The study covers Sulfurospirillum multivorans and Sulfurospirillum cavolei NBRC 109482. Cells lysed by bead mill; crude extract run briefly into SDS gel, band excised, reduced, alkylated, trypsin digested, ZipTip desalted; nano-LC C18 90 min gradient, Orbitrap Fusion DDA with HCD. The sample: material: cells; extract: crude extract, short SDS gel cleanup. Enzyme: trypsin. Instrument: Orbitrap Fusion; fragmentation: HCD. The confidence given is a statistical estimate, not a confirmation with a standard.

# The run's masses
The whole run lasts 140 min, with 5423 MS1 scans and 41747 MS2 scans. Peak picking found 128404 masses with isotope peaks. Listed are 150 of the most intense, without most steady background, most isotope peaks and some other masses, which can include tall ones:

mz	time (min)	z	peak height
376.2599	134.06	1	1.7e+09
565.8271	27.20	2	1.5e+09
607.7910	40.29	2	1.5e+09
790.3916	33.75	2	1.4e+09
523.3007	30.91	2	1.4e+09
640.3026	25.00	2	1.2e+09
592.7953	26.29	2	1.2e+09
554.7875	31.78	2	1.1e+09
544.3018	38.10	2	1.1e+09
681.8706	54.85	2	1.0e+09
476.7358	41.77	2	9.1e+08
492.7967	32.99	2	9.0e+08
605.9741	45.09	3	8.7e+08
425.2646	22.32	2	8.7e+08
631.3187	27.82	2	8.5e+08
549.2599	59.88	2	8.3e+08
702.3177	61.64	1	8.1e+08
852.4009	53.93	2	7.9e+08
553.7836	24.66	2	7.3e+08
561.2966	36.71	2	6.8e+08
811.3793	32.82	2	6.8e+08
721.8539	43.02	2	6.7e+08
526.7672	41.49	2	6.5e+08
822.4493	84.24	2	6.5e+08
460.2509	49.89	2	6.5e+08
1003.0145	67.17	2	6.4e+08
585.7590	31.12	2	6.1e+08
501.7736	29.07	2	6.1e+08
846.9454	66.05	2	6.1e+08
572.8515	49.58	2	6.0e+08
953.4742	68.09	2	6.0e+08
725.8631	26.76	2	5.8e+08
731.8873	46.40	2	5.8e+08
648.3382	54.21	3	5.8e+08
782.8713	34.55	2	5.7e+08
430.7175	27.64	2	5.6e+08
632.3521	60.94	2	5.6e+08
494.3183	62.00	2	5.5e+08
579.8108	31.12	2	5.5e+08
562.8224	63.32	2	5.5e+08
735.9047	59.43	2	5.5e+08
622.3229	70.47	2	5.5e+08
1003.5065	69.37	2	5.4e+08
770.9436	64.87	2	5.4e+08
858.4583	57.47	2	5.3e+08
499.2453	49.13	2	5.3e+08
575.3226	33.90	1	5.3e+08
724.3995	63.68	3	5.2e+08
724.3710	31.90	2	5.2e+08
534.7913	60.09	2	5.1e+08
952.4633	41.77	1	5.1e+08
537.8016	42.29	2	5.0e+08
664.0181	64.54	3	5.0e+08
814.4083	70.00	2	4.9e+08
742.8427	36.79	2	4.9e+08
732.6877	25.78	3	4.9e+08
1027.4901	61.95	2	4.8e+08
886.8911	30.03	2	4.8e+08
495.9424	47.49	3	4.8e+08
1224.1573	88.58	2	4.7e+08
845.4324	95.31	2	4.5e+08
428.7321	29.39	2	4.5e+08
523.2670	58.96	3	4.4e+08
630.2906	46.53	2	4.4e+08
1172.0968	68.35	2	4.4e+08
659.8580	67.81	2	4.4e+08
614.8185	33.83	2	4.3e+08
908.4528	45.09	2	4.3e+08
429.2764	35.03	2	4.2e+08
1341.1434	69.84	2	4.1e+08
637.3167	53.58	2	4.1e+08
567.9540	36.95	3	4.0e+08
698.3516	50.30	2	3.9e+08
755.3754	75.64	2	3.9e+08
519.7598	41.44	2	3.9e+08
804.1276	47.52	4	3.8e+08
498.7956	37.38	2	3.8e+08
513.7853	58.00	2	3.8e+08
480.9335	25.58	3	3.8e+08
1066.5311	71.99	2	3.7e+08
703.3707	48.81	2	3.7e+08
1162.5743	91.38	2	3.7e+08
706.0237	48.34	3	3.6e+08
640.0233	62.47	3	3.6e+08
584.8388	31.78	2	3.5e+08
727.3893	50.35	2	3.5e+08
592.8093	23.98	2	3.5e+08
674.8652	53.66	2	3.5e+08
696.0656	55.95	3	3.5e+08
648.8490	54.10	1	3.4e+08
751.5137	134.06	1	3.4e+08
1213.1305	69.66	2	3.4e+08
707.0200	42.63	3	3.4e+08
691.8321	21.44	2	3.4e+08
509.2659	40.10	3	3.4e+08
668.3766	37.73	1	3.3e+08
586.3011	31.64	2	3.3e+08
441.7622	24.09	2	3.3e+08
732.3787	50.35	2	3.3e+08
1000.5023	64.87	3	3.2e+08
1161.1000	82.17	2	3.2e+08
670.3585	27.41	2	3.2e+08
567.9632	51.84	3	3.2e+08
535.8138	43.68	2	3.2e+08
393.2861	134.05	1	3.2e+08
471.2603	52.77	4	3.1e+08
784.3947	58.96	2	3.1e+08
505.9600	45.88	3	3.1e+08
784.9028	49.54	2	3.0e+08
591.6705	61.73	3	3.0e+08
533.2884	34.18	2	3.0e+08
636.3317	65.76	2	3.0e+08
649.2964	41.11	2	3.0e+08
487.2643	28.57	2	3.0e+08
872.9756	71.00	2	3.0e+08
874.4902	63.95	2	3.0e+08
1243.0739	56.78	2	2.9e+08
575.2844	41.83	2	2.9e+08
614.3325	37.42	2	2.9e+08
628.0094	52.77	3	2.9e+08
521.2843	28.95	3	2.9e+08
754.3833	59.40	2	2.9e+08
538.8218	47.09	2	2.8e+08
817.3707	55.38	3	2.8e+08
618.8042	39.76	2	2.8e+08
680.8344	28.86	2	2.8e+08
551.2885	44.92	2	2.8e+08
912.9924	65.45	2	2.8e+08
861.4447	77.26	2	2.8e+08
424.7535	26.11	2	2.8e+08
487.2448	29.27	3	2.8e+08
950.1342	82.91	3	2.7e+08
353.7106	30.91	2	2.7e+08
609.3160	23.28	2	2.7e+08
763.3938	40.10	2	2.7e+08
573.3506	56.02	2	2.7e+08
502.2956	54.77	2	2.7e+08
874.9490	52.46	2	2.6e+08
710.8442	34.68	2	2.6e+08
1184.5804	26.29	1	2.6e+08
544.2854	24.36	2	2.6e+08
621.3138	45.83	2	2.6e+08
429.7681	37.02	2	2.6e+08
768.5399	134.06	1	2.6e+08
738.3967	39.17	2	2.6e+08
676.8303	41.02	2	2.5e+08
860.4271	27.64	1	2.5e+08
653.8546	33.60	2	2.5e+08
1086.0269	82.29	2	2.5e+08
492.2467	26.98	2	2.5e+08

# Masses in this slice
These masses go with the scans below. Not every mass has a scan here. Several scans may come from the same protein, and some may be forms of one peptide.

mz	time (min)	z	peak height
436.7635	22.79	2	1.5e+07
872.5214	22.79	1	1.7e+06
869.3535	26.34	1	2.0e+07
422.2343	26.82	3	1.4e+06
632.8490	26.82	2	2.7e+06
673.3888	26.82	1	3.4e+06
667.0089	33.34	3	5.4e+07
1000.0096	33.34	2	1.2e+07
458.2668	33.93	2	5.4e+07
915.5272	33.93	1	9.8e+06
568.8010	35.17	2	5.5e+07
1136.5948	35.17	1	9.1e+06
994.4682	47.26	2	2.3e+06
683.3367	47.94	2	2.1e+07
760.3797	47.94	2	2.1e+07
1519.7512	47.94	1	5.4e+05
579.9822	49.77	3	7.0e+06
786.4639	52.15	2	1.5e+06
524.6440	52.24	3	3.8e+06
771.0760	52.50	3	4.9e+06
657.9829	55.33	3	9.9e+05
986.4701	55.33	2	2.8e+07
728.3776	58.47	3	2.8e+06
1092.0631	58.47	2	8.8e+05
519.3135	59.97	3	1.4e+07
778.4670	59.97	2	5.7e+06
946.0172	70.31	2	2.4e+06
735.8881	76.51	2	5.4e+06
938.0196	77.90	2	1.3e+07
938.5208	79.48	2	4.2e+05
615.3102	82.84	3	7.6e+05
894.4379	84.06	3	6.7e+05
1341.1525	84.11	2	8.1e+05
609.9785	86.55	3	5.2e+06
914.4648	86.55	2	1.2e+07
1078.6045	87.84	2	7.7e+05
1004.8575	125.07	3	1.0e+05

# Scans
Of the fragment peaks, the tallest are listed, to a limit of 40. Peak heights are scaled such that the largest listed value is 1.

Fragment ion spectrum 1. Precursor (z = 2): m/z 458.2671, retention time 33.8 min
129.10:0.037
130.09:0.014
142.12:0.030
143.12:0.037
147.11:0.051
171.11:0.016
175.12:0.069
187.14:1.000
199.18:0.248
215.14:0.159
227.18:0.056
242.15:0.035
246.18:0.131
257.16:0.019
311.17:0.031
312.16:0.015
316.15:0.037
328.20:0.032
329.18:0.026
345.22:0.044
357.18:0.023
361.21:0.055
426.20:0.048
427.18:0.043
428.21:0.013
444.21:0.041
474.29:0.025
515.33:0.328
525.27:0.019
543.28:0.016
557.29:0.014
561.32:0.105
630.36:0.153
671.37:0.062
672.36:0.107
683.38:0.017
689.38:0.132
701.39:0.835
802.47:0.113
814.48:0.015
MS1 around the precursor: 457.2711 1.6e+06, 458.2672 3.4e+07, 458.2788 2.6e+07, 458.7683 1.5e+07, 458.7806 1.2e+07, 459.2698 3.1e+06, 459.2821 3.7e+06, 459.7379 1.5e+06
Call: TIADGIAVR (very strong)
Fragment matches:
int GI-CO: 143.12
int GI: 171.11
y1: 175.12
a2: 187.14
b2: 215.14
int GIA: 242.15
y2-NH3: 257.16
y3-NH3: 328.20
y3: 345.22
int IADG: 357.18
y5: 515.33
y6: 630.36
y7-H2O: 683.38
y7: 701.39
y8: 814.48
Likely co-fragmented peptide: ILQSIDVK (2+, m/z 458.28): y1 147.11, b2 227.18, y2 246.18, y3 361.21, y4 474.29, y5 561.32, y6 689.38, y7 802.47

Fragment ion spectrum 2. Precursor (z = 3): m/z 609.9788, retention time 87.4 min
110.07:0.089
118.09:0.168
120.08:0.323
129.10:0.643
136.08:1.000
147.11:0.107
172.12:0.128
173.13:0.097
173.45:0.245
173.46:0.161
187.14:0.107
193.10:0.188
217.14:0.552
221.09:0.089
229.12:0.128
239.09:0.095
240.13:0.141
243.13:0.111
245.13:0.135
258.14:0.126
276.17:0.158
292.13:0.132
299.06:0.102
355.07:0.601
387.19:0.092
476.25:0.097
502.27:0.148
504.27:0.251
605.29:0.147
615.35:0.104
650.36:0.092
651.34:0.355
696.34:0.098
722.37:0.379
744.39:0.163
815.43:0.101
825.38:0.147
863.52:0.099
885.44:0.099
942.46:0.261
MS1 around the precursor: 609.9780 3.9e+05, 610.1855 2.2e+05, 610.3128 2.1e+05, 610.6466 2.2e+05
Call: MIGSLLEAAGYAFKEEV (very strong)
Fragment matches:
y1: 118.09
immonium F: 120.08
immonium Y: 136.08
int GY-CO: 193.10
a2: 217.14
int GY: 221.09
y2-H2O: 229.12
int KE-H2O: 240.13
int LE: 243.13
b2: 245.13
int KE: 258.14
int FK: 276.17
int AGY: 292.13
int KEE: 387.19
int AFKE: 476.25
b5: 502.27
y4: 504.27
b6: 615.35
y5: 651.34
y6: 722.37
b7: 744.39
b8: 815.43
y7: 885.44
y8: 942.46

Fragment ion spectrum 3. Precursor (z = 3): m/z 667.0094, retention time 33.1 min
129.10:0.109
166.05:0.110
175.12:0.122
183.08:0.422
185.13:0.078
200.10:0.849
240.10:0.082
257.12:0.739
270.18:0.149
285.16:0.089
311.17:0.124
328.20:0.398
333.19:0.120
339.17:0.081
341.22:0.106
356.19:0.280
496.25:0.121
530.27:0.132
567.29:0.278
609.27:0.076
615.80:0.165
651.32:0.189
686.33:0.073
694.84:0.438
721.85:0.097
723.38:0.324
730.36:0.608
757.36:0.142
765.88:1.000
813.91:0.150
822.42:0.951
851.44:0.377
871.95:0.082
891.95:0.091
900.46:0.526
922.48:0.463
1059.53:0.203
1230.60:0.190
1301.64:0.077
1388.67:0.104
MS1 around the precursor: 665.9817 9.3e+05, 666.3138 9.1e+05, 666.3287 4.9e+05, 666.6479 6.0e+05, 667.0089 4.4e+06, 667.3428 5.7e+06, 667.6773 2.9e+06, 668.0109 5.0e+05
Call: AQGVIAASAGNHAQGVAYSAR (very strong)
Fragment matches:
y1: 175.12
b2-NH3: 183.08
int IA: 185.13
b2: 200.10
b3-NH3: 240.10
b3: 257.12
int GVI: 270.18
int QGV: 285.16
a4: 328.20
y3: 333.19
b4-NH3: 339.17
int GVIA: 341.22
b4: 356.19
y4: 496.25
y10++: 530.27
y5: 567.29
y12++: 615.80
y13++: 651.32
y14-NH3++: 686.33
y14++: 694.84
y15-NH3++: 721.85
y7: 723.38
y15++: 730.36
y16-NH3++: 757.36
y16++: 765.88
y17-NH3++: 813.91
y17++: 822.42
y8: 851.44
y18++: 871.95
y19-NH3++: 891.95
y19++: 900.46
y9: 922.48
y10: 1059.53
y12: 1230.60
y13: 1301.64
y14: 1388.67

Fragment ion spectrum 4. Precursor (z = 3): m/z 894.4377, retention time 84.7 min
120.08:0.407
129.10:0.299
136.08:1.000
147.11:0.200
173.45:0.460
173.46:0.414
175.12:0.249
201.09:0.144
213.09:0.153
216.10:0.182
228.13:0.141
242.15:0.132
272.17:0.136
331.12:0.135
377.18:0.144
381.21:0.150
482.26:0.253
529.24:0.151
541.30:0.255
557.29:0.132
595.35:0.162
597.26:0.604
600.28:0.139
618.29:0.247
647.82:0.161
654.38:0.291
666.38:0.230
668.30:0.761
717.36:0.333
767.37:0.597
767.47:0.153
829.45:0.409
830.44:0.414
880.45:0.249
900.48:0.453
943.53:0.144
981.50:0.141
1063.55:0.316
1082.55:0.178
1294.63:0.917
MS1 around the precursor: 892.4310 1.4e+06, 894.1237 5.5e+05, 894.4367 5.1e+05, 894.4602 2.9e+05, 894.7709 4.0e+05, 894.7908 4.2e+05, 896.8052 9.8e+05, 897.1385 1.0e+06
Call: ALGAEVILSGDNYDEAYAYALTYAK (very strong)
Fragment matches:
y1-H2O: 129.10
immonium Y: 136.08
y1: 147.11
b3: 242.15
y3: 381.21
y4: 482.26
b6: 541.30
y5: 595.35
b7: 654.38
y6: 666.38
b8: 767.47
y7: 829.45
y8: 900.48
y9: 1063.55
Likely co-fragmented peptide: EAFQAAVLINTDLPDTTLVAGYSDR (3+, m/z 894.12): y1 175.12, b2 201.09, y3 377.18, y5 597.26, b6 618.29, y6 668.30, b7 717.36, y7 767.37, b8 830.44, y8 880.45, b9 943.53, y9 981.50, y10 1082.55, y12 1294.63

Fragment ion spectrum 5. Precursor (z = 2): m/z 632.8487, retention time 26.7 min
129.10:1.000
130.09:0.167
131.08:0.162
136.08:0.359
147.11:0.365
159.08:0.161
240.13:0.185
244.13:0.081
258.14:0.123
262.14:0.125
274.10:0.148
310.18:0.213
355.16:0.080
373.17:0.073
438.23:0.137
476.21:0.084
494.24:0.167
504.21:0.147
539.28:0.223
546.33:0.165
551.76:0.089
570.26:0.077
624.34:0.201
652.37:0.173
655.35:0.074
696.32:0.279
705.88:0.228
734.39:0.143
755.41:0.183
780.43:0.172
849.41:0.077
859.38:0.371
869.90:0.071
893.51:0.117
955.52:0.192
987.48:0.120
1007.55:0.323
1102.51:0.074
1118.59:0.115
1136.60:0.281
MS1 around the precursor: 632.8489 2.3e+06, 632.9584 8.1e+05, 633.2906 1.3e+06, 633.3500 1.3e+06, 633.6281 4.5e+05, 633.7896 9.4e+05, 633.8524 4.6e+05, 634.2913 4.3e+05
Call: KENLQITGAYK (very strong)
Fragment matches:
y1-H2O: 129.10
y1-NH3: 130.09
int TG-CO: 131.08
immonium Y: 136.08
y1: 147.11
int TG: 159.08
b2-H2O: 240.13
b2: 258.14
y2: 310.18
b3-NH3: 355.16
y4: 438.23
y5: 539.28
parent-NH3++: 624.34
y6: 652.37
y7: 780.43
y8: 893.51
b9: 955.52
y9: 1007.55
b10: 1118.59
y10: 1136.60
Likely co-fragmented peptide: YDKYSAFEDK (2+, m/z 633.29): y2 262.14, b4 570.26, y6 696.32, y7 859.38, y8 987.48, y9 1102.51

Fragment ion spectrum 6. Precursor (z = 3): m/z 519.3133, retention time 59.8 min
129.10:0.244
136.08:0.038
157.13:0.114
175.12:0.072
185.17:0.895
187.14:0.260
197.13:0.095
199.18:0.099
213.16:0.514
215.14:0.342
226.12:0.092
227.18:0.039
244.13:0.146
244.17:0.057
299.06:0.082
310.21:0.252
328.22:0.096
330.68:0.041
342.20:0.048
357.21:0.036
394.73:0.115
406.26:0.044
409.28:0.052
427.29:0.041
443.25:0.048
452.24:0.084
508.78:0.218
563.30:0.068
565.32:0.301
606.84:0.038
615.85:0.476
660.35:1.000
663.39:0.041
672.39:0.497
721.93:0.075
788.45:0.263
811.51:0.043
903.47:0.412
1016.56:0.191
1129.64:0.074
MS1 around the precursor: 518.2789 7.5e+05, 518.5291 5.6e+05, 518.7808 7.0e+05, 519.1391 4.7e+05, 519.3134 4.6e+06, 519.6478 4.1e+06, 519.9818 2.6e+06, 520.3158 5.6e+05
Call: LVITLIDKPGSLMR (strong)
Fragment matches:
y1: 175.12
a2: 185.17
int IT-CO: 187.14
int IT-H2O: 197.13
int LI-CO: 199.18
b2: 213.16
int IT: 215.14
int LI: 227.18
int DK: 244.13
int ITL-H2O: 310.21
int ITL: 328.22
y6++: 330.68
int LID: 342.20
int IDK: 357.21
y7++: 394.73
b4-H2O: 409.28
b4: 427.29
int TLID: 443.25
y8++: 452.24
y9++: 508.78
y5: 563.30
y10++: 565.32
y11-H2O++: 606.84
y11++: 615.85
y6: 660.35
y12-H2O++: 663.39
y12++: 672.39
y13++: 721.93
y7: 788.45
y8: 903.47
y9: 1016.56
y10: 1129.64

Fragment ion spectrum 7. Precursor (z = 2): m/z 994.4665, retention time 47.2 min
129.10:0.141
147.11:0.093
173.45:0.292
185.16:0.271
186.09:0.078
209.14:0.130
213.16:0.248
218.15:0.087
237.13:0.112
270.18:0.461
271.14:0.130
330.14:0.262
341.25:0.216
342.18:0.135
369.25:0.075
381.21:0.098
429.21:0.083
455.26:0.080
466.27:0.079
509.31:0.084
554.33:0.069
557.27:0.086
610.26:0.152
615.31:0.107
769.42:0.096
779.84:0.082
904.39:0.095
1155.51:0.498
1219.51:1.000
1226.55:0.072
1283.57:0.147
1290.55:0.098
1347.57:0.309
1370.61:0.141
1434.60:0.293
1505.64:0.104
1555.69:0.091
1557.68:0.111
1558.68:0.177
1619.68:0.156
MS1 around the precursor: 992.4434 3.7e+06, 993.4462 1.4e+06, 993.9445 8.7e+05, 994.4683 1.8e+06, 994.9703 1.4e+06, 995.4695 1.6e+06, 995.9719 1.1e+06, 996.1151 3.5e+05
Call: VIGVNASGAPAM(+15.99)C(+57.02)ESFYAK (very strong)
Fragment matches:
y1-H2O: 129.10
y1: 147.11
a2: 185.16
int NA: 186.09
b2: 213.16
y2: 218.15
b3: 270.18
int GVN: 271.14
int NASG: 330.14
a4: 341.25
int GVNA: 342.18
b4: 369.25
y3: 381.21
b5-NH3: 466.27
b6: 554.33
y10++: 610.26
y5: 615.31
b9: 769.42
y7: 904.39
y10-CH4SO: 1155.51
y10: 1219.51
y11-CH4SO: 1226.55
y12-CH4SO: 1283.57
y11: 1290.55
y12: 1347.57
y13-CH4SO: 1370.61
y13: 1434.60
y14: 1505.64
y15-CH4SO: 1555.69
y15: 1619.68

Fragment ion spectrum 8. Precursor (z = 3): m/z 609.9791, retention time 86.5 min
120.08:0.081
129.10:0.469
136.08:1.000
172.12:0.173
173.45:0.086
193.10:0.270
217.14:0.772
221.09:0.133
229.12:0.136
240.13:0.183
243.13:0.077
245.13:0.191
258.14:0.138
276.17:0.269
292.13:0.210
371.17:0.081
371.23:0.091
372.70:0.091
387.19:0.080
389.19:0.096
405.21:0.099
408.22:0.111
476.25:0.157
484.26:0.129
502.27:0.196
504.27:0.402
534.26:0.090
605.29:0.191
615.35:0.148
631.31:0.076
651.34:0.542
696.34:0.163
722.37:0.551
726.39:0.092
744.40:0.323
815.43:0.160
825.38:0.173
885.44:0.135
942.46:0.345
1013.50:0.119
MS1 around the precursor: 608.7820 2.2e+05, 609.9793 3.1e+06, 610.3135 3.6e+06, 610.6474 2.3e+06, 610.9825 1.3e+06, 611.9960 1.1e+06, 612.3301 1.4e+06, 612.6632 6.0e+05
The same precursor as scan 2. Recurring here: that scan's b6, b7, b8, y4, y5, y6, y7 and y8.
Call: MIGSLLEAAGYAFKEEV (very strong)
Fragment matches:
immonium F: 120.08
immonium Y: 136.08
int GY-CO: 193.10
a2: 217.14
int GY: 221.09
y2-H2O: 229.12
int KE-H2O: 240.13
int LE: 243.13
b2: 245.13
int KE: 258.14
int FK: 276.17
int AGY: 292.13
b4-H2O: 371.17
int IGSL: 371.23
int KEE: 387.19
b4: 389.19
int FKE: 405.21
int AFKE: 476.25
b5-H2O: 484.26
b5: 502.27
y4: 504.27
y10-NH3++: 534.26
b6: 615.35
y5: 651.34
y6: 722.37
b7-H2O: 726.39
b7: 744.40
b8: 815.43
y7: 885.44
y8: 942.46
y9: 1013.50

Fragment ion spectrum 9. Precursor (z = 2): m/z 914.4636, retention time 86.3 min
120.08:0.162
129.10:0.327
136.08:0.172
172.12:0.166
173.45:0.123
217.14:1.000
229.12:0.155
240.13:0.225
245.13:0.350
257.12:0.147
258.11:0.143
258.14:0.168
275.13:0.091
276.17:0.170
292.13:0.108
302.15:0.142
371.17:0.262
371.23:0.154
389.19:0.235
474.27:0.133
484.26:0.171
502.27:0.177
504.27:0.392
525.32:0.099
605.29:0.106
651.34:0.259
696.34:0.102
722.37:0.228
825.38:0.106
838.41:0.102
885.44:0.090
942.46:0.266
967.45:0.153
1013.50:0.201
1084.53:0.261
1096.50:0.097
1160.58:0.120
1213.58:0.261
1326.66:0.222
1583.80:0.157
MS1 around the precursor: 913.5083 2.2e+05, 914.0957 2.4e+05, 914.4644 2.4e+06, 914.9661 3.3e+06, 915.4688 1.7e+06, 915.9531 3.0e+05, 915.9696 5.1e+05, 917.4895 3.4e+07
The same neutral mass as scan 2, in a different charge state. The peaks in common include scan 2's b2, b5, y4, y5, y6, y7 and y8.
Call: MIGSLLEAAGYAFKEEV (very strong)
Fragment matches:
immonium F: 120.08
immonium Y: 136.08
a2: 217.14
y2-H2O: 229.12
int KE-H2O: 240.13
b2: 245.13
int KE: 258.14
int FK: 276.17
int AGY: 292.13
b3: 302.15
b4-H2O: 371.17
int IGSL: 371.23
b4: 389.19
a5: 474.27
b5-H2O: 484.26
b5: 502.27
y4: 504.27
y5: 651.34
y6: 722.37
y7: 885.44
y8: 942.46
y9: 1013.50
y10: 1084.53
y11: 1213.58
y12: 1326.66
y15: 1583.80

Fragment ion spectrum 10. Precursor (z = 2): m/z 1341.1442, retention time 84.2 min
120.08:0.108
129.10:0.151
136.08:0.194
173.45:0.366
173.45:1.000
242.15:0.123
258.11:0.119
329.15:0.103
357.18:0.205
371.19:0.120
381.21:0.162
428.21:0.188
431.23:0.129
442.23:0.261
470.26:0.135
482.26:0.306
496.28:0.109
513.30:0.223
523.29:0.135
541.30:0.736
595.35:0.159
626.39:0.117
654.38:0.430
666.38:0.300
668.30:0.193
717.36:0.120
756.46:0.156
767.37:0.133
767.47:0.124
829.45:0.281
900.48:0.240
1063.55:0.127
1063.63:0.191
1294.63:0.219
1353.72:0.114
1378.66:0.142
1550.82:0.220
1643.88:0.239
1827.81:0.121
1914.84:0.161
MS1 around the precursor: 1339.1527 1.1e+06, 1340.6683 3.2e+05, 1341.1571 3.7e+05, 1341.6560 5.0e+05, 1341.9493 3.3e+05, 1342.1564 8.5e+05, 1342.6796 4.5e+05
Same neutral mass as scan 4, at another charge. Shared peaks include scan 4's b8, y3, y4, y5, y6, y7, y8 and y9.
Call: ALGAEVILSGDNYDEAYAYALTYAK (strong)
Fragment matches:
y1-H2O: 129.10
immonium Y: 136.08
b3: 242.15
int GAE: 258.11
int GAEV: 357.18
int LGAE: 371.19
y3: 381.21
b5: 442.23
y4: 482.26
a6: 513.30
b6-H2O: 523.29
b6: 541.30
y5: 595.35
a7: 626.39
b7: 654.38
y6: 666.38
b8: 767.47
y7: 829.45
y8: 900.48
y9: 1063.55
y12: 1378.66
y16: 1827.81
y17: 1914.84
Likely co-fragmented peptide: EAFQAAVLINTDLPDTTLVAGYSDR (2+, m/z 1340.68): y6 668.30, b7 717.36, y7 767.37, y12 1294.63

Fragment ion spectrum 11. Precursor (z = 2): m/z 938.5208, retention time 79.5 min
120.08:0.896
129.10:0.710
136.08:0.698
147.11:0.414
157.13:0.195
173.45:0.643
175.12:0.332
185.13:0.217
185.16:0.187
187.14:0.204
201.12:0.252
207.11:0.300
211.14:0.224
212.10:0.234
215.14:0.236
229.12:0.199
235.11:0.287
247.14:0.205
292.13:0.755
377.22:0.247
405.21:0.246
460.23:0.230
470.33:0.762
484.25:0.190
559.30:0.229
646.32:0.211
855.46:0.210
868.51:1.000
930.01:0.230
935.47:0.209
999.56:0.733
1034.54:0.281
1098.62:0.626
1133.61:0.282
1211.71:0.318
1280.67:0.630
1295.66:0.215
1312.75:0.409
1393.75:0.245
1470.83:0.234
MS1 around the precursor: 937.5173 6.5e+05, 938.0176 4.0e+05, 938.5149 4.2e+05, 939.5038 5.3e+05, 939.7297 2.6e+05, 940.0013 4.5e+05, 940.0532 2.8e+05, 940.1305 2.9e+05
Call: SFGISATIVMPEATPLLK with an M+1 precursor (very strong)
Fragment matches:
immonium F: 120.08
y1-H2O: 129.10
y1: 147.11
int TI-CO: 187.14
int IS: 201.12
a2: 207.11
int PL: 211.14
int TI: 215.14
b2: 235.11
b3: 292.13
a4: 377.22
b4: 405.21
y4: 470.33
b7-H2O: 646.32
y8: 868.51
y9: 999.56
y10: 1098.62
y11: 1211.71
y12: 1312.75
y14: 1470.83

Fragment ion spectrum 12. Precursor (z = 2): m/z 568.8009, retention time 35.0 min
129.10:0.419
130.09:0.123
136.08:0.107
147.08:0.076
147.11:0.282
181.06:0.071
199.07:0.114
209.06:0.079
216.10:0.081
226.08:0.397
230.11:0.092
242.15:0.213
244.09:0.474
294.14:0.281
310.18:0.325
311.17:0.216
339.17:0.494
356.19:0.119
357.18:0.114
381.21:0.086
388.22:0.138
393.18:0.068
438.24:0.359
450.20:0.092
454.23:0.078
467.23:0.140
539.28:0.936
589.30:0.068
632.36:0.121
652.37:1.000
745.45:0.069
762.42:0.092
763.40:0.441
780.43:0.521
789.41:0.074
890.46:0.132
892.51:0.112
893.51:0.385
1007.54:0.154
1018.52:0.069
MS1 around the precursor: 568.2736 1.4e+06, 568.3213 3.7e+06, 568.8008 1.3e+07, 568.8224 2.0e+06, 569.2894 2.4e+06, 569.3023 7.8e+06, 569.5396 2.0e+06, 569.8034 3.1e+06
Relative to scan 5, the neutral mass is about 128.10 Da lighter. Shared peaks include that scan's y1, y2, y4, y5, y6, y7, y8 and y9.
Call: ENLQITGAYK (very strong)
Fragment matches:
y1-H2O: 129.10
y1-NH3: 130.09
immonium Y: 136.08
y1: 147.11
a2: 216.10
b2-H2O: 226.08
int TGA: 230.11
int LQ: 242.15
b2: 244.09
y2: 310.18
b3-H2O: 339.17
int NLQ: 356.19
b3: 357.18
y3: 381.21
int TGAY: 393.18
y4: 438.24
b4-H2O: 467.23
y5: 539.28
y6: 652.37
y7-H2O: 762.42
y7-NH3: 763.40
y7: 780.43
y8: 893.51
y9: 1007.54

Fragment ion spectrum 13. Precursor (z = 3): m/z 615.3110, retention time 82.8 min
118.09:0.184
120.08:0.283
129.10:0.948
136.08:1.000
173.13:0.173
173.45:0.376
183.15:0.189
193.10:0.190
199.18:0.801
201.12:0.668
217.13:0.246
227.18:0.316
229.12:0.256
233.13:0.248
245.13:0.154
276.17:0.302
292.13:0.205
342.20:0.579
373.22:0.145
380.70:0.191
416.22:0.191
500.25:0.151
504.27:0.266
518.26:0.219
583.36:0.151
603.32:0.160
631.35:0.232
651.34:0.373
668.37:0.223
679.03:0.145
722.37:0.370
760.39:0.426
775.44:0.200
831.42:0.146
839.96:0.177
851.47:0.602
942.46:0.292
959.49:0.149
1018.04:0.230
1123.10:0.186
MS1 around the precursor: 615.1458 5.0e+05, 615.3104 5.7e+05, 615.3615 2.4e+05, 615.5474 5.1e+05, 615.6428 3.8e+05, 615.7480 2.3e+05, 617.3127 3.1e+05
Against scan 8, the neutral mass is about 16.00 Da heavier. Recurring here: that scan's y4, y5, y6 and y8. Moved by the same mass: scan 8's b5 to 518.26, b6 to 631.35, b7 to 760.39, b8 to 831.42.
Call: M(+15.99)IGSLLEAAGYAFKEEV (very strong)
Fragment matches:
y1: 118.09
immonium F: 120.08
immonium Y: 136.08
y2-H2O: 229.12
a2: 233.13
int AGY: 292.13
b5-H2O: 500.25
y4: 504.27
b5: 518.26
b6: 631.35
y5: 651.34
y6: 722.37
b7: 760.39
b8: 831.42
y8: 942.46
b10: 959.49

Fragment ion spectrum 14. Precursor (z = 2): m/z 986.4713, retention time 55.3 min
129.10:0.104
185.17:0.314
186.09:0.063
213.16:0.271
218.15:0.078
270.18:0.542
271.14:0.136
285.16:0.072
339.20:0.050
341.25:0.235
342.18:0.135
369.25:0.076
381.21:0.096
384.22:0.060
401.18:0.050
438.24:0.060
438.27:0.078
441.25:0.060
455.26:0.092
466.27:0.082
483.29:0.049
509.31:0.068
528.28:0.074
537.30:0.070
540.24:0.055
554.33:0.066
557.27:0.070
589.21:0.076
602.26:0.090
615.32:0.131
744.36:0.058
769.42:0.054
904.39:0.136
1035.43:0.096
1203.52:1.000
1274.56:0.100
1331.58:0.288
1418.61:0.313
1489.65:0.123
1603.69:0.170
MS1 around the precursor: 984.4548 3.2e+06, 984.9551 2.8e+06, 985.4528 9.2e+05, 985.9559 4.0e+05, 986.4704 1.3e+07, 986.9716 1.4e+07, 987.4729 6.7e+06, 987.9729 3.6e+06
Relative to scan 7, the neutral mass is about 15.99 Da lighter. Recurring here: that scan's b3, b4, b6, b9, y2, y3, y5 and y7. Moved by the same mass, divided by the ion's charge: scan 7's y10 to 1203.52, y10++ to 602.26, y11 to 1274.56, y12 to 1331.58, y13 to 1418.61.
Call: VIGVNASGAPAMC(+57.02)ESFYAK (very strong)
Fragment matches:
y1-H2O: 129.10
a2: 185.17
int NA: 186.09
b2: 213.16
y2: 218.15
b3: 270.18
int GVN: 271.14
int VNA: 285.16
a4: 341.25
int GVNA: 342.18
b4: 369.25
y3: 381.21
int IGVN: 384.22
b5-NH3: 466.27
b5: 483.29
y4: 528.28
b6-NH3: 537.30
b6: 554.33
int PAMC(+57.02)E: 589.21
y10++: 602.26
y5: 615.32
y6: 744.36
b9: 769.42
y7: 904.39
y8: 1035.43
y10: 1203.52
y11: 1274.56
y12: 1331.58
y13: 1418.61
y14: 1489.65
y15: 1603.69

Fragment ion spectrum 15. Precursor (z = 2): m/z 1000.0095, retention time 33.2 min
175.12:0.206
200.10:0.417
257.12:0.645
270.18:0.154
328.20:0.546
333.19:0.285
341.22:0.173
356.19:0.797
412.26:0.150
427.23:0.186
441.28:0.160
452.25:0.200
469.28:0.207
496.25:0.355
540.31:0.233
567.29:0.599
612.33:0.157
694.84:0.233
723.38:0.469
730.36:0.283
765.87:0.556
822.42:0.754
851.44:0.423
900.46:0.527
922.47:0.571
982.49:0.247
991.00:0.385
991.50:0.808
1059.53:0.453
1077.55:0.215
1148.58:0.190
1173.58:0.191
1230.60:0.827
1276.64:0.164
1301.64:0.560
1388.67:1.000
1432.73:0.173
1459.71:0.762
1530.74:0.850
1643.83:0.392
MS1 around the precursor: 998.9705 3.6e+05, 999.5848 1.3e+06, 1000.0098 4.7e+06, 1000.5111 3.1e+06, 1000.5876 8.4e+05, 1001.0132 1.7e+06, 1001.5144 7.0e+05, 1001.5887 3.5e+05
Same neutral mass as scan 3, in a different charge state and at about the same time. Recurring here: scan 3's y12, y13, y14, y14++, y15++, y16++, y17++ and y19++.
Call: AQGVIAASAGNHAQGVAYSAR (very strong)
Fragment matches:
y1: 175.12
b2: 200.10
b3: 257.12
int GVI: 270.18
a4: 328.20
y3: 333.19
int GVIA: 341.22
b4: 356.19
a5: 441.28
b5-NH3: 452.25
b5: 469.28
y4: 496.25
b6: 540.31
y5: 567.29
y14++: 694.84
y7: 723.38
y15++: 730.36
y16++: 765.87
y17++: 822.42
y8: 851.44
y19++: 900.46
y9: 922.47
parent-H2O++: 991.00
parent-NH3++: 991.50
y10: 1059.53
b12: 1077.55
b13: 1148.58
y11: 1173.58
y12: 1230.60
b14: 1276.64
y13: 1301.64
y14: 1388.67
b16: 1432.73
y15: 1459.71
y16: 1530.74
y17: 1643.83

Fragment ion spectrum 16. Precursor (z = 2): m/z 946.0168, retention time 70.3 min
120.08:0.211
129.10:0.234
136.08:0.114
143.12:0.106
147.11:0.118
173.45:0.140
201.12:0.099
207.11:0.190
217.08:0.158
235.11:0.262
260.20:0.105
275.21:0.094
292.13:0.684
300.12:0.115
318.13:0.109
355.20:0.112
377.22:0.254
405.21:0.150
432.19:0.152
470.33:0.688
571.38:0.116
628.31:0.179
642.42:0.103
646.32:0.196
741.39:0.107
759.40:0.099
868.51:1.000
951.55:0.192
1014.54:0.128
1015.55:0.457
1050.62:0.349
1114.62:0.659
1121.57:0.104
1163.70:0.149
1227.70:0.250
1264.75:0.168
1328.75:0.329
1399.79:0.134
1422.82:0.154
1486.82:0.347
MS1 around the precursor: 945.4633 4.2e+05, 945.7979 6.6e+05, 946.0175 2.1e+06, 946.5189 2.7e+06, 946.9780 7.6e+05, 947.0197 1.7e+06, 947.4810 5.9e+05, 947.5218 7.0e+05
Call: SFGISATIVM(+15.99)PEATPLLK (very strong)
Fragment matches:
immonium F: 120.08
y1-H2O: 129.10
y1: 147.11
int IS: 201.12
a2: 207.11
b2: 235.11
y2: 260.20
b3: 292.13
a4: 377.22
b4: 405.21
y4: 470.33
y5: 571.38
y6: 642.42
b7-H2O: 646.32
b8-H2O: 759.40
y8: 868.51
y9-CH4SO: 951.55
y9: 1015.55
y10-CH4SO: 1050.62
y10: 1114.62
y11-CH4SO: 1163.70
y11: 1227.70
y12-CH4SO: 1264.75
y12: 1328.75
y13: 1399.79
y14-CH4SO: 1422.82
y14: 1486.82

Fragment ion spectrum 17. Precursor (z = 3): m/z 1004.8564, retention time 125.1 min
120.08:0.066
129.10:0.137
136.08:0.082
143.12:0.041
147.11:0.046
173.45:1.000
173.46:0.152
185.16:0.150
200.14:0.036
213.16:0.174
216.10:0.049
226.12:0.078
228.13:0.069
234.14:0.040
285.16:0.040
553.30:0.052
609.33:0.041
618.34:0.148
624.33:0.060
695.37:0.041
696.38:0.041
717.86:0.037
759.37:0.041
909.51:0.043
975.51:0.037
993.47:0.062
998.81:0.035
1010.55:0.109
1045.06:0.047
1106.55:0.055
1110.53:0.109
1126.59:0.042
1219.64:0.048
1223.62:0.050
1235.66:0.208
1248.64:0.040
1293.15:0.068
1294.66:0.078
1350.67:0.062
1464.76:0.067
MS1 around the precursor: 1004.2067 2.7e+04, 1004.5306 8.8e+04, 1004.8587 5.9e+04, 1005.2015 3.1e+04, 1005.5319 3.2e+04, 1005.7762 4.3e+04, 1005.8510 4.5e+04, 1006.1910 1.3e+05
Call: not identified

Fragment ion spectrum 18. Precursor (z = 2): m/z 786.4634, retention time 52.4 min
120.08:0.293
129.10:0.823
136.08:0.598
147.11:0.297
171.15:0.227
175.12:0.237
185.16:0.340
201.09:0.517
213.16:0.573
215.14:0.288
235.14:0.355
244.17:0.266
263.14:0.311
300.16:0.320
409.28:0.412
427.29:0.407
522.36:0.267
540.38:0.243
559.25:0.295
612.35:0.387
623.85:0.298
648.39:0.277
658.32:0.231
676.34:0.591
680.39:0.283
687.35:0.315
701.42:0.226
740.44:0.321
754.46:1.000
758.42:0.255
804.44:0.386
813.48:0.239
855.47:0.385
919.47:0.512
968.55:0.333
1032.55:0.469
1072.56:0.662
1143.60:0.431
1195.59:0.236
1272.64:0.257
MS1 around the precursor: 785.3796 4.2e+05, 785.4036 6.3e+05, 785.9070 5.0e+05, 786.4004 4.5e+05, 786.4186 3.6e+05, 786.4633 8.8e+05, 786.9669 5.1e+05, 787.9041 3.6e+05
Against scan 6, the neutral mass is about 15.99 Da heavier. The peaks in common include that scan's b2, b4 and y1. Shifted by that mass, divided by the ion's charge: scan 6's y6 to 676.34, y7 to 804.44, y8 to 919.47, y9 to 1032.55, y11++ to 623.85.
Call: LVITLIDKPGSLM(+15.99)R (very strong)
Fragment matches:
y1: 175.12
a2: 185.16
b2: 213.16
b4-H2O: 409.28
b4: 427.29
b5-H2O: 522.36
b5: 540.38
y6-CH4SO: 612.35
y11++: 623.85
y12-CH4SO++: 648.39
y6: 676.34
y12++: 680.39
y7-CH4SO: 740.44
parent-CH4SO++: 754.46
y7: 804.44
y8-CH4SO: 855.47
y8: 919.47
y9-CH4SO: 968.55
y9: 1032.55

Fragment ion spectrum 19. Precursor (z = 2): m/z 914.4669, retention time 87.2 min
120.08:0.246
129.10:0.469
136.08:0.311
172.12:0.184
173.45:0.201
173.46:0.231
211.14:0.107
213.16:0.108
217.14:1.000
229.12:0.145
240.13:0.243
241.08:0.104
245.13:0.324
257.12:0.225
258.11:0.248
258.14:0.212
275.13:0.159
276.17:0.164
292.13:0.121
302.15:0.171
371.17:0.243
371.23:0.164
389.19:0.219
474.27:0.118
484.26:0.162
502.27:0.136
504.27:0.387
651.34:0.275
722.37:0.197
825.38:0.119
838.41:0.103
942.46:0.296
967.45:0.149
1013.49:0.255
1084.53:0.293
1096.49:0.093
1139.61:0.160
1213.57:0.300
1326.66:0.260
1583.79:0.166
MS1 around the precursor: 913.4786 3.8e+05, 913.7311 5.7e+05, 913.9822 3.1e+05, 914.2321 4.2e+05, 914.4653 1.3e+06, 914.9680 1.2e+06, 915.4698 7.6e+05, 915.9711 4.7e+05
The same neutral mass as scan 8, at another charge. The peaks in common include that scan's b2, b4, b5, y4, y5, y6, y8 and y9.
Call: MIGSLLEAAGYAFKEEV (very strong)
Fragment matches:
immonium F: 120.08
immonium Y: 136.08
a2: 217.14
y2-H2O: 229.12
int KE-H2O: 240.13
b2: 245.13
int KE: 258.14
int FK: 276.17
int AGY: 292.13
b3: 302.15
b4-H2O: 371.17
int IGSL: 371.23
b4: 389.19
a5: 474.27
b5-H2O: 484.26
b5: 502.27
y4: 504.27
y5: 651.34
y6: 722.37
y8: 942.46
y9: 1013.49
y10: 1084.53
y11: 1213.57
y12: 1326.66
y15: 1583.79

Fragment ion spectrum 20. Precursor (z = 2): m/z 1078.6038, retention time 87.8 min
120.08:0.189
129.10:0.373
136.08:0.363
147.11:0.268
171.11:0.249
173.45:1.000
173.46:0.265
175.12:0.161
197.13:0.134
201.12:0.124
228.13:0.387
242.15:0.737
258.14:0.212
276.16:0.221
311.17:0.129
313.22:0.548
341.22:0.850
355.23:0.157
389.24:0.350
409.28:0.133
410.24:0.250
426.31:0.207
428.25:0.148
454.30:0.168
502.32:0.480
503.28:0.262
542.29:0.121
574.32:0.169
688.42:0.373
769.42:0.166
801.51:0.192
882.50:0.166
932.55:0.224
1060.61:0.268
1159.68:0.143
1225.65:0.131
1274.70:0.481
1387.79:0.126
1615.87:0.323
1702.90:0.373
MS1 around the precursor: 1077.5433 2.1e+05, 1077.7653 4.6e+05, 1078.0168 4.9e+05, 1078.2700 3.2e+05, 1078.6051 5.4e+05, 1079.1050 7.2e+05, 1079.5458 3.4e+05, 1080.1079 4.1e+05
Call: IGAVLSGGNIDVQMLSVIIEK (very strong)
Fragment matches:
y1-H2O: 129.10
y1: 147.11
b2: 171.11
int LS: 201.12
int NI: 228.13
b3: 242.15
y2-H2O: 258.14
y2: 276.16
a4: 313.22
b4: 341.22
y3: 389.24
a5: 426.31
b5: 454.30
y4: 502.32
y6: 688.42
b9: 769.42
y7: 801.51
b10: 882.50
y8: 932.55
y9: 1060.61
y10: 1159.68
y11: 1274.70
y12: 1387.79
y15: 1615.87
y16: 1702.90

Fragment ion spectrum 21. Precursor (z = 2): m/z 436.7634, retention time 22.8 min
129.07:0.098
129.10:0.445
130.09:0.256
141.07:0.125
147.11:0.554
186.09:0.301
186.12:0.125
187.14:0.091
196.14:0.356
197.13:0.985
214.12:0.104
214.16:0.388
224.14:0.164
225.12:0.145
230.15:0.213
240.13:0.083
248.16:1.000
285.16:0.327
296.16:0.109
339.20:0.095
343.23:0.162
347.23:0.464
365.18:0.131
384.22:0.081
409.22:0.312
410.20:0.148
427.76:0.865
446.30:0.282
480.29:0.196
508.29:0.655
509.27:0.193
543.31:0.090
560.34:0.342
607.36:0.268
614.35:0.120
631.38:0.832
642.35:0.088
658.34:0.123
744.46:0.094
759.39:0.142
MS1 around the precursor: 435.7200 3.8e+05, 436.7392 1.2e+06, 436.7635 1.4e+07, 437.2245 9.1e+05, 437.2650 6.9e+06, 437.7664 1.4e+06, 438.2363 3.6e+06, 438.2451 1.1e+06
Call: QLANVVTK (very strong)
Fragment matches:
y1-H2O: 129.10
y1-NH3: 130.09
y1: 147.11
int AN: 186.09
int NV-CO: 186.12
int NV: 214.12
a2: 214.16
b2-H2O: 224.14
b2-NH3: 225.12
y2-H2O: 230.15
y2: 248.16
int ANV: 285.16
b3-NH3: 296.16
y3: 347.23
int ANVV: 384.22
b4-H2O: 409.22
b4-NH3: 410.20
parent-H2O++: 427.76
y4: 446.30
b5-H2O: 508.29
b5-NH3: 509.27
y5-NH3: 543.31
y5: 560.34
b6-H2O: 607.36
y6-NH3: 614.35
y6: 631.38
y7: 744.46

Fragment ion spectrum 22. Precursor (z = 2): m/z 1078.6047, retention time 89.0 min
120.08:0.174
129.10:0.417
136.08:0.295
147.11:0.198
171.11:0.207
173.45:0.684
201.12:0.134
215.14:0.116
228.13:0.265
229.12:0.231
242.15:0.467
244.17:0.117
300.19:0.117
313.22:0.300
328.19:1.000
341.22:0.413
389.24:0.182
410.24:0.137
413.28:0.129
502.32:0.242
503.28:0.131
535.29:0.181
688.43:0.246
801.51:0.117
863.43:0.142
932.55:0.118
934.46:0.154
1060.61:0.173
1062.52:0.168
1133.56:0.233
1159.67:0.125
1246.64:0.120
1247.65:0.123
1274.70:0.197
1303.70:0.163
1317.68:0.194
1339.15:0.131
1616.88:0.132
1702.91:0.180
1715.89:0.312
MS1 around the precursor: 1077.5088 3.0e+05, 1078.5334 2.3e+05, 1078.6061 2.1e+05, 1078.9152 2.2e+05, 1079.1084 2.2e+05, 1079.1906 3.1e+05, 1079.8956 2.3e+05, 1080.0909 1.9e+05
Same precursor as scan 20. Recurring here: scan 20's y4, y6, y7, y8, y9, y10, y11 and y16.
Call: IGAVLSGGNIDVQMLSVIIEK (very strong)
Fragment matches:
y1-H2O: 129.10
y1: 147.11
b2: 171.11
int GAV: 228.13
b3: 242.15
int VLS: 300.19
a4: 313.22
b4: 341.22
y3: 389.24
int LSVI: 413.28
y4: 502.32
y6: 688.43
y7: 801.51
y8: 932.55
y9: 1060.61
y10: 1159.67
y11: 1274.70
y16: 1702.91
Likely co-fragmented peptide: IDVIPTSLALAQASLESGWGK (2+, m/z 1078.59): b2 229.12, b3 328.19, y8 863.43, y9 934.46, y10 1062.52, y11 1133.56, y12 1246.64, y13 1317.68, y17 1715.89

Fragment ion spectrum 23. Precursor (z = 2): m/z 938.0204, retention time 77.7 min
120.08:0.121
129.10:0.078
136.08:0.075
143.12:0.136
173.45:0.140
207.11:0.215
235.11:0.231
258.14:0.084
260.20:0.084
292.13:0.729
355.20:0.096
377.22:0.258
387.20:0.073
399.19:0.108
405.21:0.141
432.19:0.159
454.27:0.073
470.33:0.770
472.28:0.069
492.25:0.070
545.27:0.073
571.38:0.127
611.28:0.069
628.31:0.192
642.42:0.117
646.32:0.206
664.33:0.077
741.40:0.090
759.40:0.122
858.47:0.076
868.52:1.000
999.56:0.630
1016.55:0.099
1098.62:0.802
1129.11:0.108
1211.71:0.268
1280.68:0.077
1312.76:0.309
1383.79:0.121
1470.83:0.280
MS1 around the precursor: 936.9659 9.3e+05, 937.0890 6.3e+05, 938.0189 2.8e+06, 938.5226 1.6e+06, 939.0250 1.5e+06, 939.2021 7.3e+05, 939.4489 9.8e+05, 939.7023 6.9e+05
Relative to scan 16, this peptide measures about 15.99 Da lighter. Recurring here: that scan's b2, b3, b4, y2, y4, y5, y6 and y8. Shifted by that mass: scan 16's y9 to 999.56, y10 to 1098.62, y11 to 1211.71, y12 to 1312.76, y13 to 1383.79.
Call: SFGISATIVMPEATPLLK (very strong)
Fragment matches:
immonium F: 120.08
y1-H2O: 129.10
a2: 207.11
b2: 235.11
int GIS: 258.14
y2: 260.20
b3: 292.13
a4: 377.22
b4-H2O: 387.20
int PEAT: 399.19
b4: 405.21
y4: 470.33
b5: 492.25
b6-H2O: 545.27
y5: 571.38
y6: 642.42
b7-H2O: 646.32
b7: 664.33
b8-H2O: 759.40
b9-H2O: 858.47
y8: 868.52
y9: 999.56
y10: 1098.62
y11: 1211.71
y12: 1312.76
y13: 1383.79
y14: 1470.83

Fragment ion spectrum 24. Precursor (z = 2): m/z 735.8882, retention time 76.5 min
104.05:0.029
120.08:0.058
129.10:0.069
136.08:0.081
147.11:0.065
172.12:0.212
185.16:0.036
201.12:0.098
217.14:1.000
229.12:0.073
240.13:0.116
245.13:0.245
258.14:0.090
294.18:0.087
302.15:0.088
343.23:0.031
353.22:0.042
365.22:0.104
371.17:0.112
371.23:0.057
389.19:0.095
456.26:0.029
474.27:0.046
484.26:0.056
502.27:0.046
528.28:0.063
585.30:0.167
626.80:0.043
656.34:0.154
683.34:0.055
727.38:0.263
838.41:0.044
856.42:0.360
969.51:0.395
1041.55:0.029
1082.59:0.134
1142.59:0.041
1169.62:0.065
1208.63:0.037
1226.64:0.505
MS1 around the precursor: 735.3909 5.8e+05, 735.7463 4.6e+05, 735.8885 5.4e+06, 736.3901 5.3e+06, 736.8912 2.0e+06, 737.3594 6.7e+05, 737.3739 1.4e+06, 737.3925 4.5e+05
Relative to scan 9, this peptide measures about 357.15 Da lighter. Shared peaks include that scan's b2, b3, b4 and b5. Shifted by that mass: that scan's y4 to 147.11 (y1 here), y5 to 294.18 (y2 here), y6 to 365.22 (y3 here), y7 to 528.28 (y4 here), y8 to 585.30 (y5 here).
Call: MIGSLLEAAGYAFK (very strong)
Fragment matches:
immonium M: 104.05
immonium F: 120.08
y1-H2O: 129.10
immonium Y: 136.08
y1: 147.11
int SL: 201.12
a2: 217.14
int IGS-H2O: 240.13
b2: 245.13
int IGS: 258.14
y2: 294.18
b3: 302.15
y3: 365.22
b4-H2O: 371.17
int IGSL: 371.23
b4: 389.19
a5: 474.27
b5-H2O: 484.26
b5: 502.27
y4: 528.28
y5: 585.30
y6: 656.34
y7: 727.38
y8-H2O: 838.41
y8: 856.42
y9: 969.51
y10: 1082.59
y11: 1169.62
y12-H2O: 1208.63
y12: 1226.64

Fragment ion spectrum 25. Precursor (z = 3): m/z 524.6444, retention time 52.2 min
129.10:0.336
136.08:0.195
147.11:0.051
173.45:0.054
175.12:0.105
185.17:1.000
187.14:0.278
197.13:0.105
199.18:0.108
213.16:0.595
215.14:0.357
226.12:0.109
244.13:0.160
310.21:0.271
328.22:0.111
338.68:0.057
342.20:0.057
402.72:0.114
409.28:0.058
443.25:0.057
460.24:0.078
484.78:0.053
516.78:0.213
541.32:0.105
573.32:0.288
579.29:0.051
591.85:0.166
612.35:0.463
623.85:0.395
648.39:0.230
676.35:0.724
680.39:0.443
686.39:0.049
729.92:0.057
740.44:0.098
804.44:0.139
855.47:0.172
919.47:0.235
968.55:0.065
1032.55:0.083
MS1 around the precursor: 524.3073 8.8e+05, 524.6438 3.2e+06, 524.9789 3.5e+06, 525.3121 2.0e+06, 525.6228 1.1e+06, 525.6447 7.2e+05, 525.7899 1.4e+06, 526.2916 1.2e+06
Same neutral mass as scan 18, at another charge and at about the same time. The peaks in common include that scan's b2, y1, y6, y7, y8, y9, y11++ and y12++.
Call: LVITLIDKPGSLM(+15.99)R (very strong)
Fragment matches:
y1: 175.12
a2: 185.17
int IT-CO: 187.14
int IT-H2O: 197.13
b2: 213.16
int IT: 215.14
int DK: 244.13
int ITL-H2O: 310.21
int ITL: 328.22
y6++: 338.68
int LID: 342.20
y7++: 402.72
b4-H2O: 409.28
int TLID: 443.25
y8++: 460.24
y9-CH4SO++: 484.78
y9++: 516.78
y10-CH4SO++: 541.32
y10++: 573.32
y5: 579.29
y11-CH4SO++: 591.85
y6-CH4SO: 612.35
y11++: 623.85
y12-CH4SO++: 648.39
y6: 676.35
y12++: 680.39
y13++: 729.92
y7-CH4SO: 740.44
y7: 804.44
y8-CH4SO: 855.47
y8: 919.47
y9-CH4SO: 968.55
y9: 1032.55

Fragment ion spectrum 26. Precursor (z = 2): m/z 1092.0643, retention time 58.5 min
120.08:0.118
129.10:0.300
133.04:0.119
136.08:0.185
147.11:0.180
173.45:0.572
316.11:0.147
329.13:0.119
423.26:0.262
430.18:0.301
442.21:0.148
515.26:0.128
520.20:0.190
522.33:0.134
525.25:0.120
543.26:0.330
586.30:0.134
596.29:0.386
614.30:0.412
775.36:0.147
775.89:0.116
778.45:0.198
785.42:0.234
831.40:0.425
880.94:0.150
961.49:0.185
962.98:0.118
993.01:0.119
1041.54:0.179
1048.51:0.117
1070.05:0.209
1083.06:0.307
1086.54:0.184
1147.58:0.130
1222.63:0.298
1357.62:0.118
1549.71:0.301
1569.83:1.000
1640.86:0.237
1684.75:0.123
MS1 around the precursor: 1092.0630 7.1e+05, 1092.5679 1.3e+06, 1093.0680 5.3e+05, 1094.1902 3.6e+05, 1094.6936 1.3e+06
Call: TPC(+57.02)ALAPHLSEEVGAQVYLK (very strong)
Fragment matches:
y1-H2O: 129.10
immonium C(cam): 133.04
immonium Y: 136.08
y1: 147.11
int PC(+57.02)A: 329.13
y3: 423.26
b4: 430.18
int PC(+57.02)AL: 442.21
a5: 515.26
y4: 522.33
b5-H2O: 525.25
b5: 543.26
a6: 586.30
b6-H2O: 596.29
b6: 614.30
y7: 778.45
y14++: 785.42
b16++: 831.40
b17++: 880.94
b9: 961.49
y18++: 993.01
y19++: 1041.54
parent-H2O++: 1083.06
y11: 1222.63
y14: 1569.83
y15: 1640.86

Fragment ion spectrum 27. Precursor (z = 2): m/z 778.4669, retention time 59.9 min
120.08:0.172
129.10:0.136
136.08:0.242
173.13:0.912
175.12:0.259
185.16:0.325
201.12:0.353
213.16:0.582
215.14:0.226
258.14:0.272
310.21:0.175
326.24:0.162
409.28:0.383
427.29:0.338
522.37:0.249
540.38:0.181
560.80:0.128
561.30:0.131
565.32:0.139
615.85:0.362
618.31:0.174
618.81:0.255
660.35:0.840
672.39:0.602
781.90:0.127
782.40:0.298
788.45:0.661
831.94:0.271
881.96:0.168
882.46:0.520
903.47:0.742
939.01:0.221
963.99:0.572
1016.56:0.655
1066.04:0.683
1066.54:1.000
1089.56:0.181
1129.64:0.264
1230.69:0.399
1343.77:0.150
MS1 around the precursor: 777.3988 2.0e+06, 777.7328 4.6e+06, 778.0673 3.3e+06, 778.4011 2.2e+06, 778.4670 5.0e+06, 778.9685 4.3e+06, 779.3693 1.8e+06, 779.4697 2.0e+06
Same neutral mass as scan 6, in a different charge state and at about the same time. Shared peaks include that scan's y6, y7, y8, y9, y10, y10++, y11++ and y12++.
Call: LVITLIDKPGSLMR (strong)
Fragment matches:
int SL-CO: 173.13
y1: 175.12
a2: 185.16
int SL: 201.12
b2: 213.16
int IT: 215.14
int GSL: 258.14
b3: 326.24
b4-H2O: 409.28
b4: 427.29
b5-H2O: 522.37
b5: 540.38
y10++: 565.32
y11++: 615.85
y6: 660.35
y12++: 672.39
y7: 788.45
y8: 903.47
y9: 1016.56
y10: 1129.64
y11: 1230.69
y12: 1343.77

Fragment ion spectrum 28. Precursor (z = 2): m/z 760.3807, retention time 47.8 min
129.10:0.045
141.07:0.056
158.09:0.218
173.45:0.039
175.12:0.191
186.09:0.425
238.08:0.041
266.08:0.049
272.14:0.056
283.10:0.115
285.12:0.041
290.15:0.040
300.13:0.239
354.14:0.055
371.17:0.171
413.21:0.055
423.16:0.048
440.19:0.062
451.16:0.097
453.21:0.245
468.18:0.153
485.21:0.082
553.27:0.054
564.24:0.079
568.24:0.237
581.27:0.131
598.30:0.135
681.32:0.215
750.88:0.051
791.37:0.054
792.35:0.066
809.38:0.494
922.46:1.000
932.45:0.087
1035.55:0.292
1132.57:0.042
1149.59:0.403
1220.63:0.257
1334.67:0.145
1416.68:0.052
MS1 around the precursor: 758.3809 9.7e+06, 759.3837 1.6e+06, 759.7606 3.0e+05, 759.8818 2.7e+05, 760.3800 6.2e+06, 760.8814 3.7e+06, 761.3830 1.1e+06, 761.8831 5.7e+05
Call: NANANIIQIDYDR (very strong)
Fragment matches:
a2: 158.09
y1: 175.12
b2: 186.09
a3: 272.14
b3-NH3: 283.10
y2: 290.15
b3: 300.13
b4-NH3: 354.14
b4: 371.17
int NANI: 413.21
y3: 453.21
b5-NH3: 468.18
b5: 485.21
y4: 568.24
b6-NH3: 581.27
b6: 598.30
y5: 681.32
y6-H2O: 791.37
y6-NH3: 792.35
y6: 809.38
y7: 922.46
y8: 1035.55
y9-NH3: 1132.57
y9: 1149.59
y10: 1220.63
y11: 1334.67

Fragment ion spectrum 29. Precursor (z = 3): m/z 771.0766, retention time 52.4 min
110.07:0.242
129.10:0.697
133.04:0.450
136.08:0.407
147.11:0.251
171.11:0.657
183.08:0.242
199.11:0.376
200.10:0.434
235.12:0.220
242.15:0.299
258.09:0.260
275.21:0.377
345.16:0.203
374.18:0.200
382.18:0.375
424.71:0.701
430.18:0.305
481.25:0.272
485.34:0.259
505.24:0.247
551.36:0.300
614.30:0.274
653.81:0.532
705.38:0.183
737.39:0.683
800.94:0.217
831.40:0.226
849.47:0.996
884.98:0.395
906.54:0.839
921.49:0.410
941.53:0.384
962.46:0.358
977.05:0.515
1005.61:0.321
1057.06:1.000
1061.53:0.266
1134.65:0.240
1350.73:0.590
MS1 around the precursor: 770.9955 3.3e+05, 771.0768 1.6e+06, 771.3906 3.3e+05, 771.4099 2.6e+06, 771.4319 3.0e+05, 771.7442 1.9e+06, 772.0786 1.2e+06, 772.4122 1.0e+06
Compared with scan 26, this peptide measures about 128.09 Da heavier. Recurring here: scan 26's b4, b6, b16++ and y1. Shifted by that mass, divided by the ion's charge: that scan's y3 to 551.36 (y4 here), y7 to 906.54 (y8 here), y11 to 1350.73 (y12 here), y14++ to 849.47 (y15++ here), y18++ to 1057.06 (y19++ here).
Call: TPC(+57.02)ALAPHLSEEVGAQVYLKK (very strong)
Fragment matches:
immonium H: 110.07
y1-H2O: 129.10
immonium C(cam): 133.04
immonium Y: 136.08
y1: 147.11
a2: 171.11
b2: 199.11
int AQ: 200.10
int PH: 235.12
int PC(+57.02): 258.09
y2: 275.21
int C(+57.02)AL: 345.16
b8++: 424.71
b4: 430.18
b9++: 481.25
y4: 551.36
b6: 614.30
b12++: 653.81
y20+++: 737.39
y14++: 800.94
b16++: 831.40
y15++: 849.47
y16++: 884.98
y8: 906.54
y17++: 941.53
b18++: 962.46
y18++: 977.05
y9: 1005.61
y19++: 1057.06
y10: 1134.65
y12: 1350.73

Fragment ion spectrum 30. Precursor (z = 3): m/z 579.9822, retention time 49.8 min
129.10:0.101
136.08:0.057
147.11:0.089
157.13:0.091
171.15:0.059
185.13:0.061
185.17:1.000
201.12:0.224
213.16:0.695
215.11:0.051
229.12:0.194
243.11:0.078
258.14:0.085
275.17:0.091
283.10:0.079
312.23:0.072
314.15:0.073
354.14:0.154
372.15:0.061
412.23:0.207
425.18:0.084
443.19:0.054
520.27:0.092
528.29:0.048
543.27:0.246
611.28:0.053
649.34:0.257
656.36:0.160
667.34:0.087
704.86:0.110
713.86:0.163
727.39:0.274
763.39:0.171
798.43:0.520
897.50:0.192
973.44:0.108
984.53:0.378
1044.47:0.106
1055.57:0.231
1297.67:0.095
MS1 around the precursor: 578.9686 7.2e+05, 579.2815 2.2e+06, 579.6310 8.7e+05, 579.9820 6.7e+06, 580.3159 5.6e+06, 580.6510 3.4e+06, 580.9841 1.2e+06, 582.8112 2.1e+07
Call: LVVEGGGAASVAAIMHQK (very strong)
Fragment matches:
y1-H2O: 129.10
y1: 147.11
int AI-CO: 157.13
int AI: 185.13
a2: 185.17
int VE-CO: 201.12
b2: 213.16
int VE: 229.12
int GGGA: 243.11
y2-NH3: 258.14
y2: 275.17
b3: 312.23
y3: 412.23
y10++: 528.29
y4: 543.27
y14++: 649.34
y5: 656.36
y15-H2O++: 704.86
y15++: 713.86
y6: 727.39
y16++: 763.39
y7: 798.43
y8: 897.50
y9: 984.53
y10: 1055.57
y14: 1297.67

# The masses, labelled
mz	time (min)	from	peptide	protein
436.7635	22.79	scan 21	QLANVVTK	tdcB
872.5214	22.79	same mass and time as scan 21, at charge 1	QLANVVTK	tdcB
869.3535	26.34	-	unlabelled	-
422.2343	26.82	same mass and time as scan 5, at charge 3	KENLQITGAYK	tdcB
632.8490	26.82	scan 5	KENLQITGAYK	tdcB
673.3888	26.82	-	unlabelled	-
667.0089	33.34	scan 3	AQGVIAASAGNHAQGVAYSAR	tdcB
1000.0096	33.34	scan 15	AQGVIAASAGNHAQGVAYSAR	tdcB
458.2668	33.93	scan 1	TIADGIAVR	tdcB
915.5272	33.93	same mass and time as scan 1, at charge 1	TIADGIAVR	tdcB
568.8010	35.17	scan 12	ENLQITGAYK	tdcB
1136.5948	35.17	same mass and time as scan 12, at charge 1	ENLQITGAYK	tdcB
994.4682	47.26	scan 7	VIGVNASGAPAM(+15.99)C(+57.02)ESFYAK	tdcB
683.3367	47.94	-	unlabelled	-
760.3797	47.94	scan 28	NANANIIQIDYDR	tdcB
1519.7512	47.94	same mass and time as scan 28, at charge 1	NANANIIQIDYDR	tdcB
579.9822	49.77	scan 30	LVVEGGGAASVAAIMHQK	tdcB
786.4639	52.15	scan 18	LVITLIDKPGSLM(+15.99)R	tdcB
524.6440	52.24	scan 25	LVITLIDKPGSLM(+15.99)R	tdcB
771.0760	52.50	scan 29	TPC(+57.02)ALAPHLSEEVGAQVYLKK	tdcB
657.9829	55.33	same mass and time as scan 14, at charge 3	VIGVNASGAPAMC(+57.02)ESFYAK	tdcB
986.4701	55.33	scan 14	VIGVNASGAPAMC(+57.02)ESFYAK	tdcB
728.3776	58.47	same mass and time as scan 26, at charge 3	TPC(+57.02)ALAPHLSEEVGAQVYLK	tdcB
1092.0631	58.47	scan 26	TPC(+57.02)ALAPHLSEEVGAQVYLK	tdcB
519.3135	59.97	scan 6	LVITLIDKPGSLMR	tdcB
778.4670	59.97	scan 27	LVITLIDKPGSLMR	tdcB
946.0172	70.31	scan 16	SFGISATIVM(+15.99)PEATPLLK	tdcB
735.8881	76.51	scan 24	MIGSLLEAAGYAFK	tdcB
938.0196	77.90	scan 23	SFGISATIVMPEATPLLK	tdcB
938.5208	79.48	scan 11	SFGISATIVMPEATPLLK with an M+1 precursor	tdcB
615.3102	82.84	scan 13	M(+15.99)IGSLLEAAGYAFKEEV	tdcB
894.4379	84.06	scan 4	ALGAEVILSGDNYDEAYAYALTYAK	tdcB
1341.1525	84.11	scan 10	ALGAEVILSGDNYDEAYAYALTYAK	tdcB
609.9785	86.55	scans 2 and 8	MIGSLLEAAGYAFKEEV	tdcB
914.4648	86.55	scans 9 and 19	MIGSLLEAAGYAFKEEV	tdcB
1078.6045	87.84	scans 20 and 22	IGAVLSGGNIDVQMLSVIIEK	tdcB
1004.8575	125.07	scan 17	unlabelled	-

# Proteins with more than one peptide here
- Scans 1, 2, 3, 4, 5, 6, 7, 8, 9, 10, 11, 12, 13, 14, 15, 16, 18, 19, 20, 21, 22, 23, 24, 25, 26, 27, 28, 29 and 30: 16 peptides of Threonine ammonia-lyase (tdcB, A0AA86ANU8). These scans cover residues 13-51, 68-106, 112-136, 198-216, 226-234, 272-289, 298-318, 329-342, 349-361 and 387-403 of its 403 residues.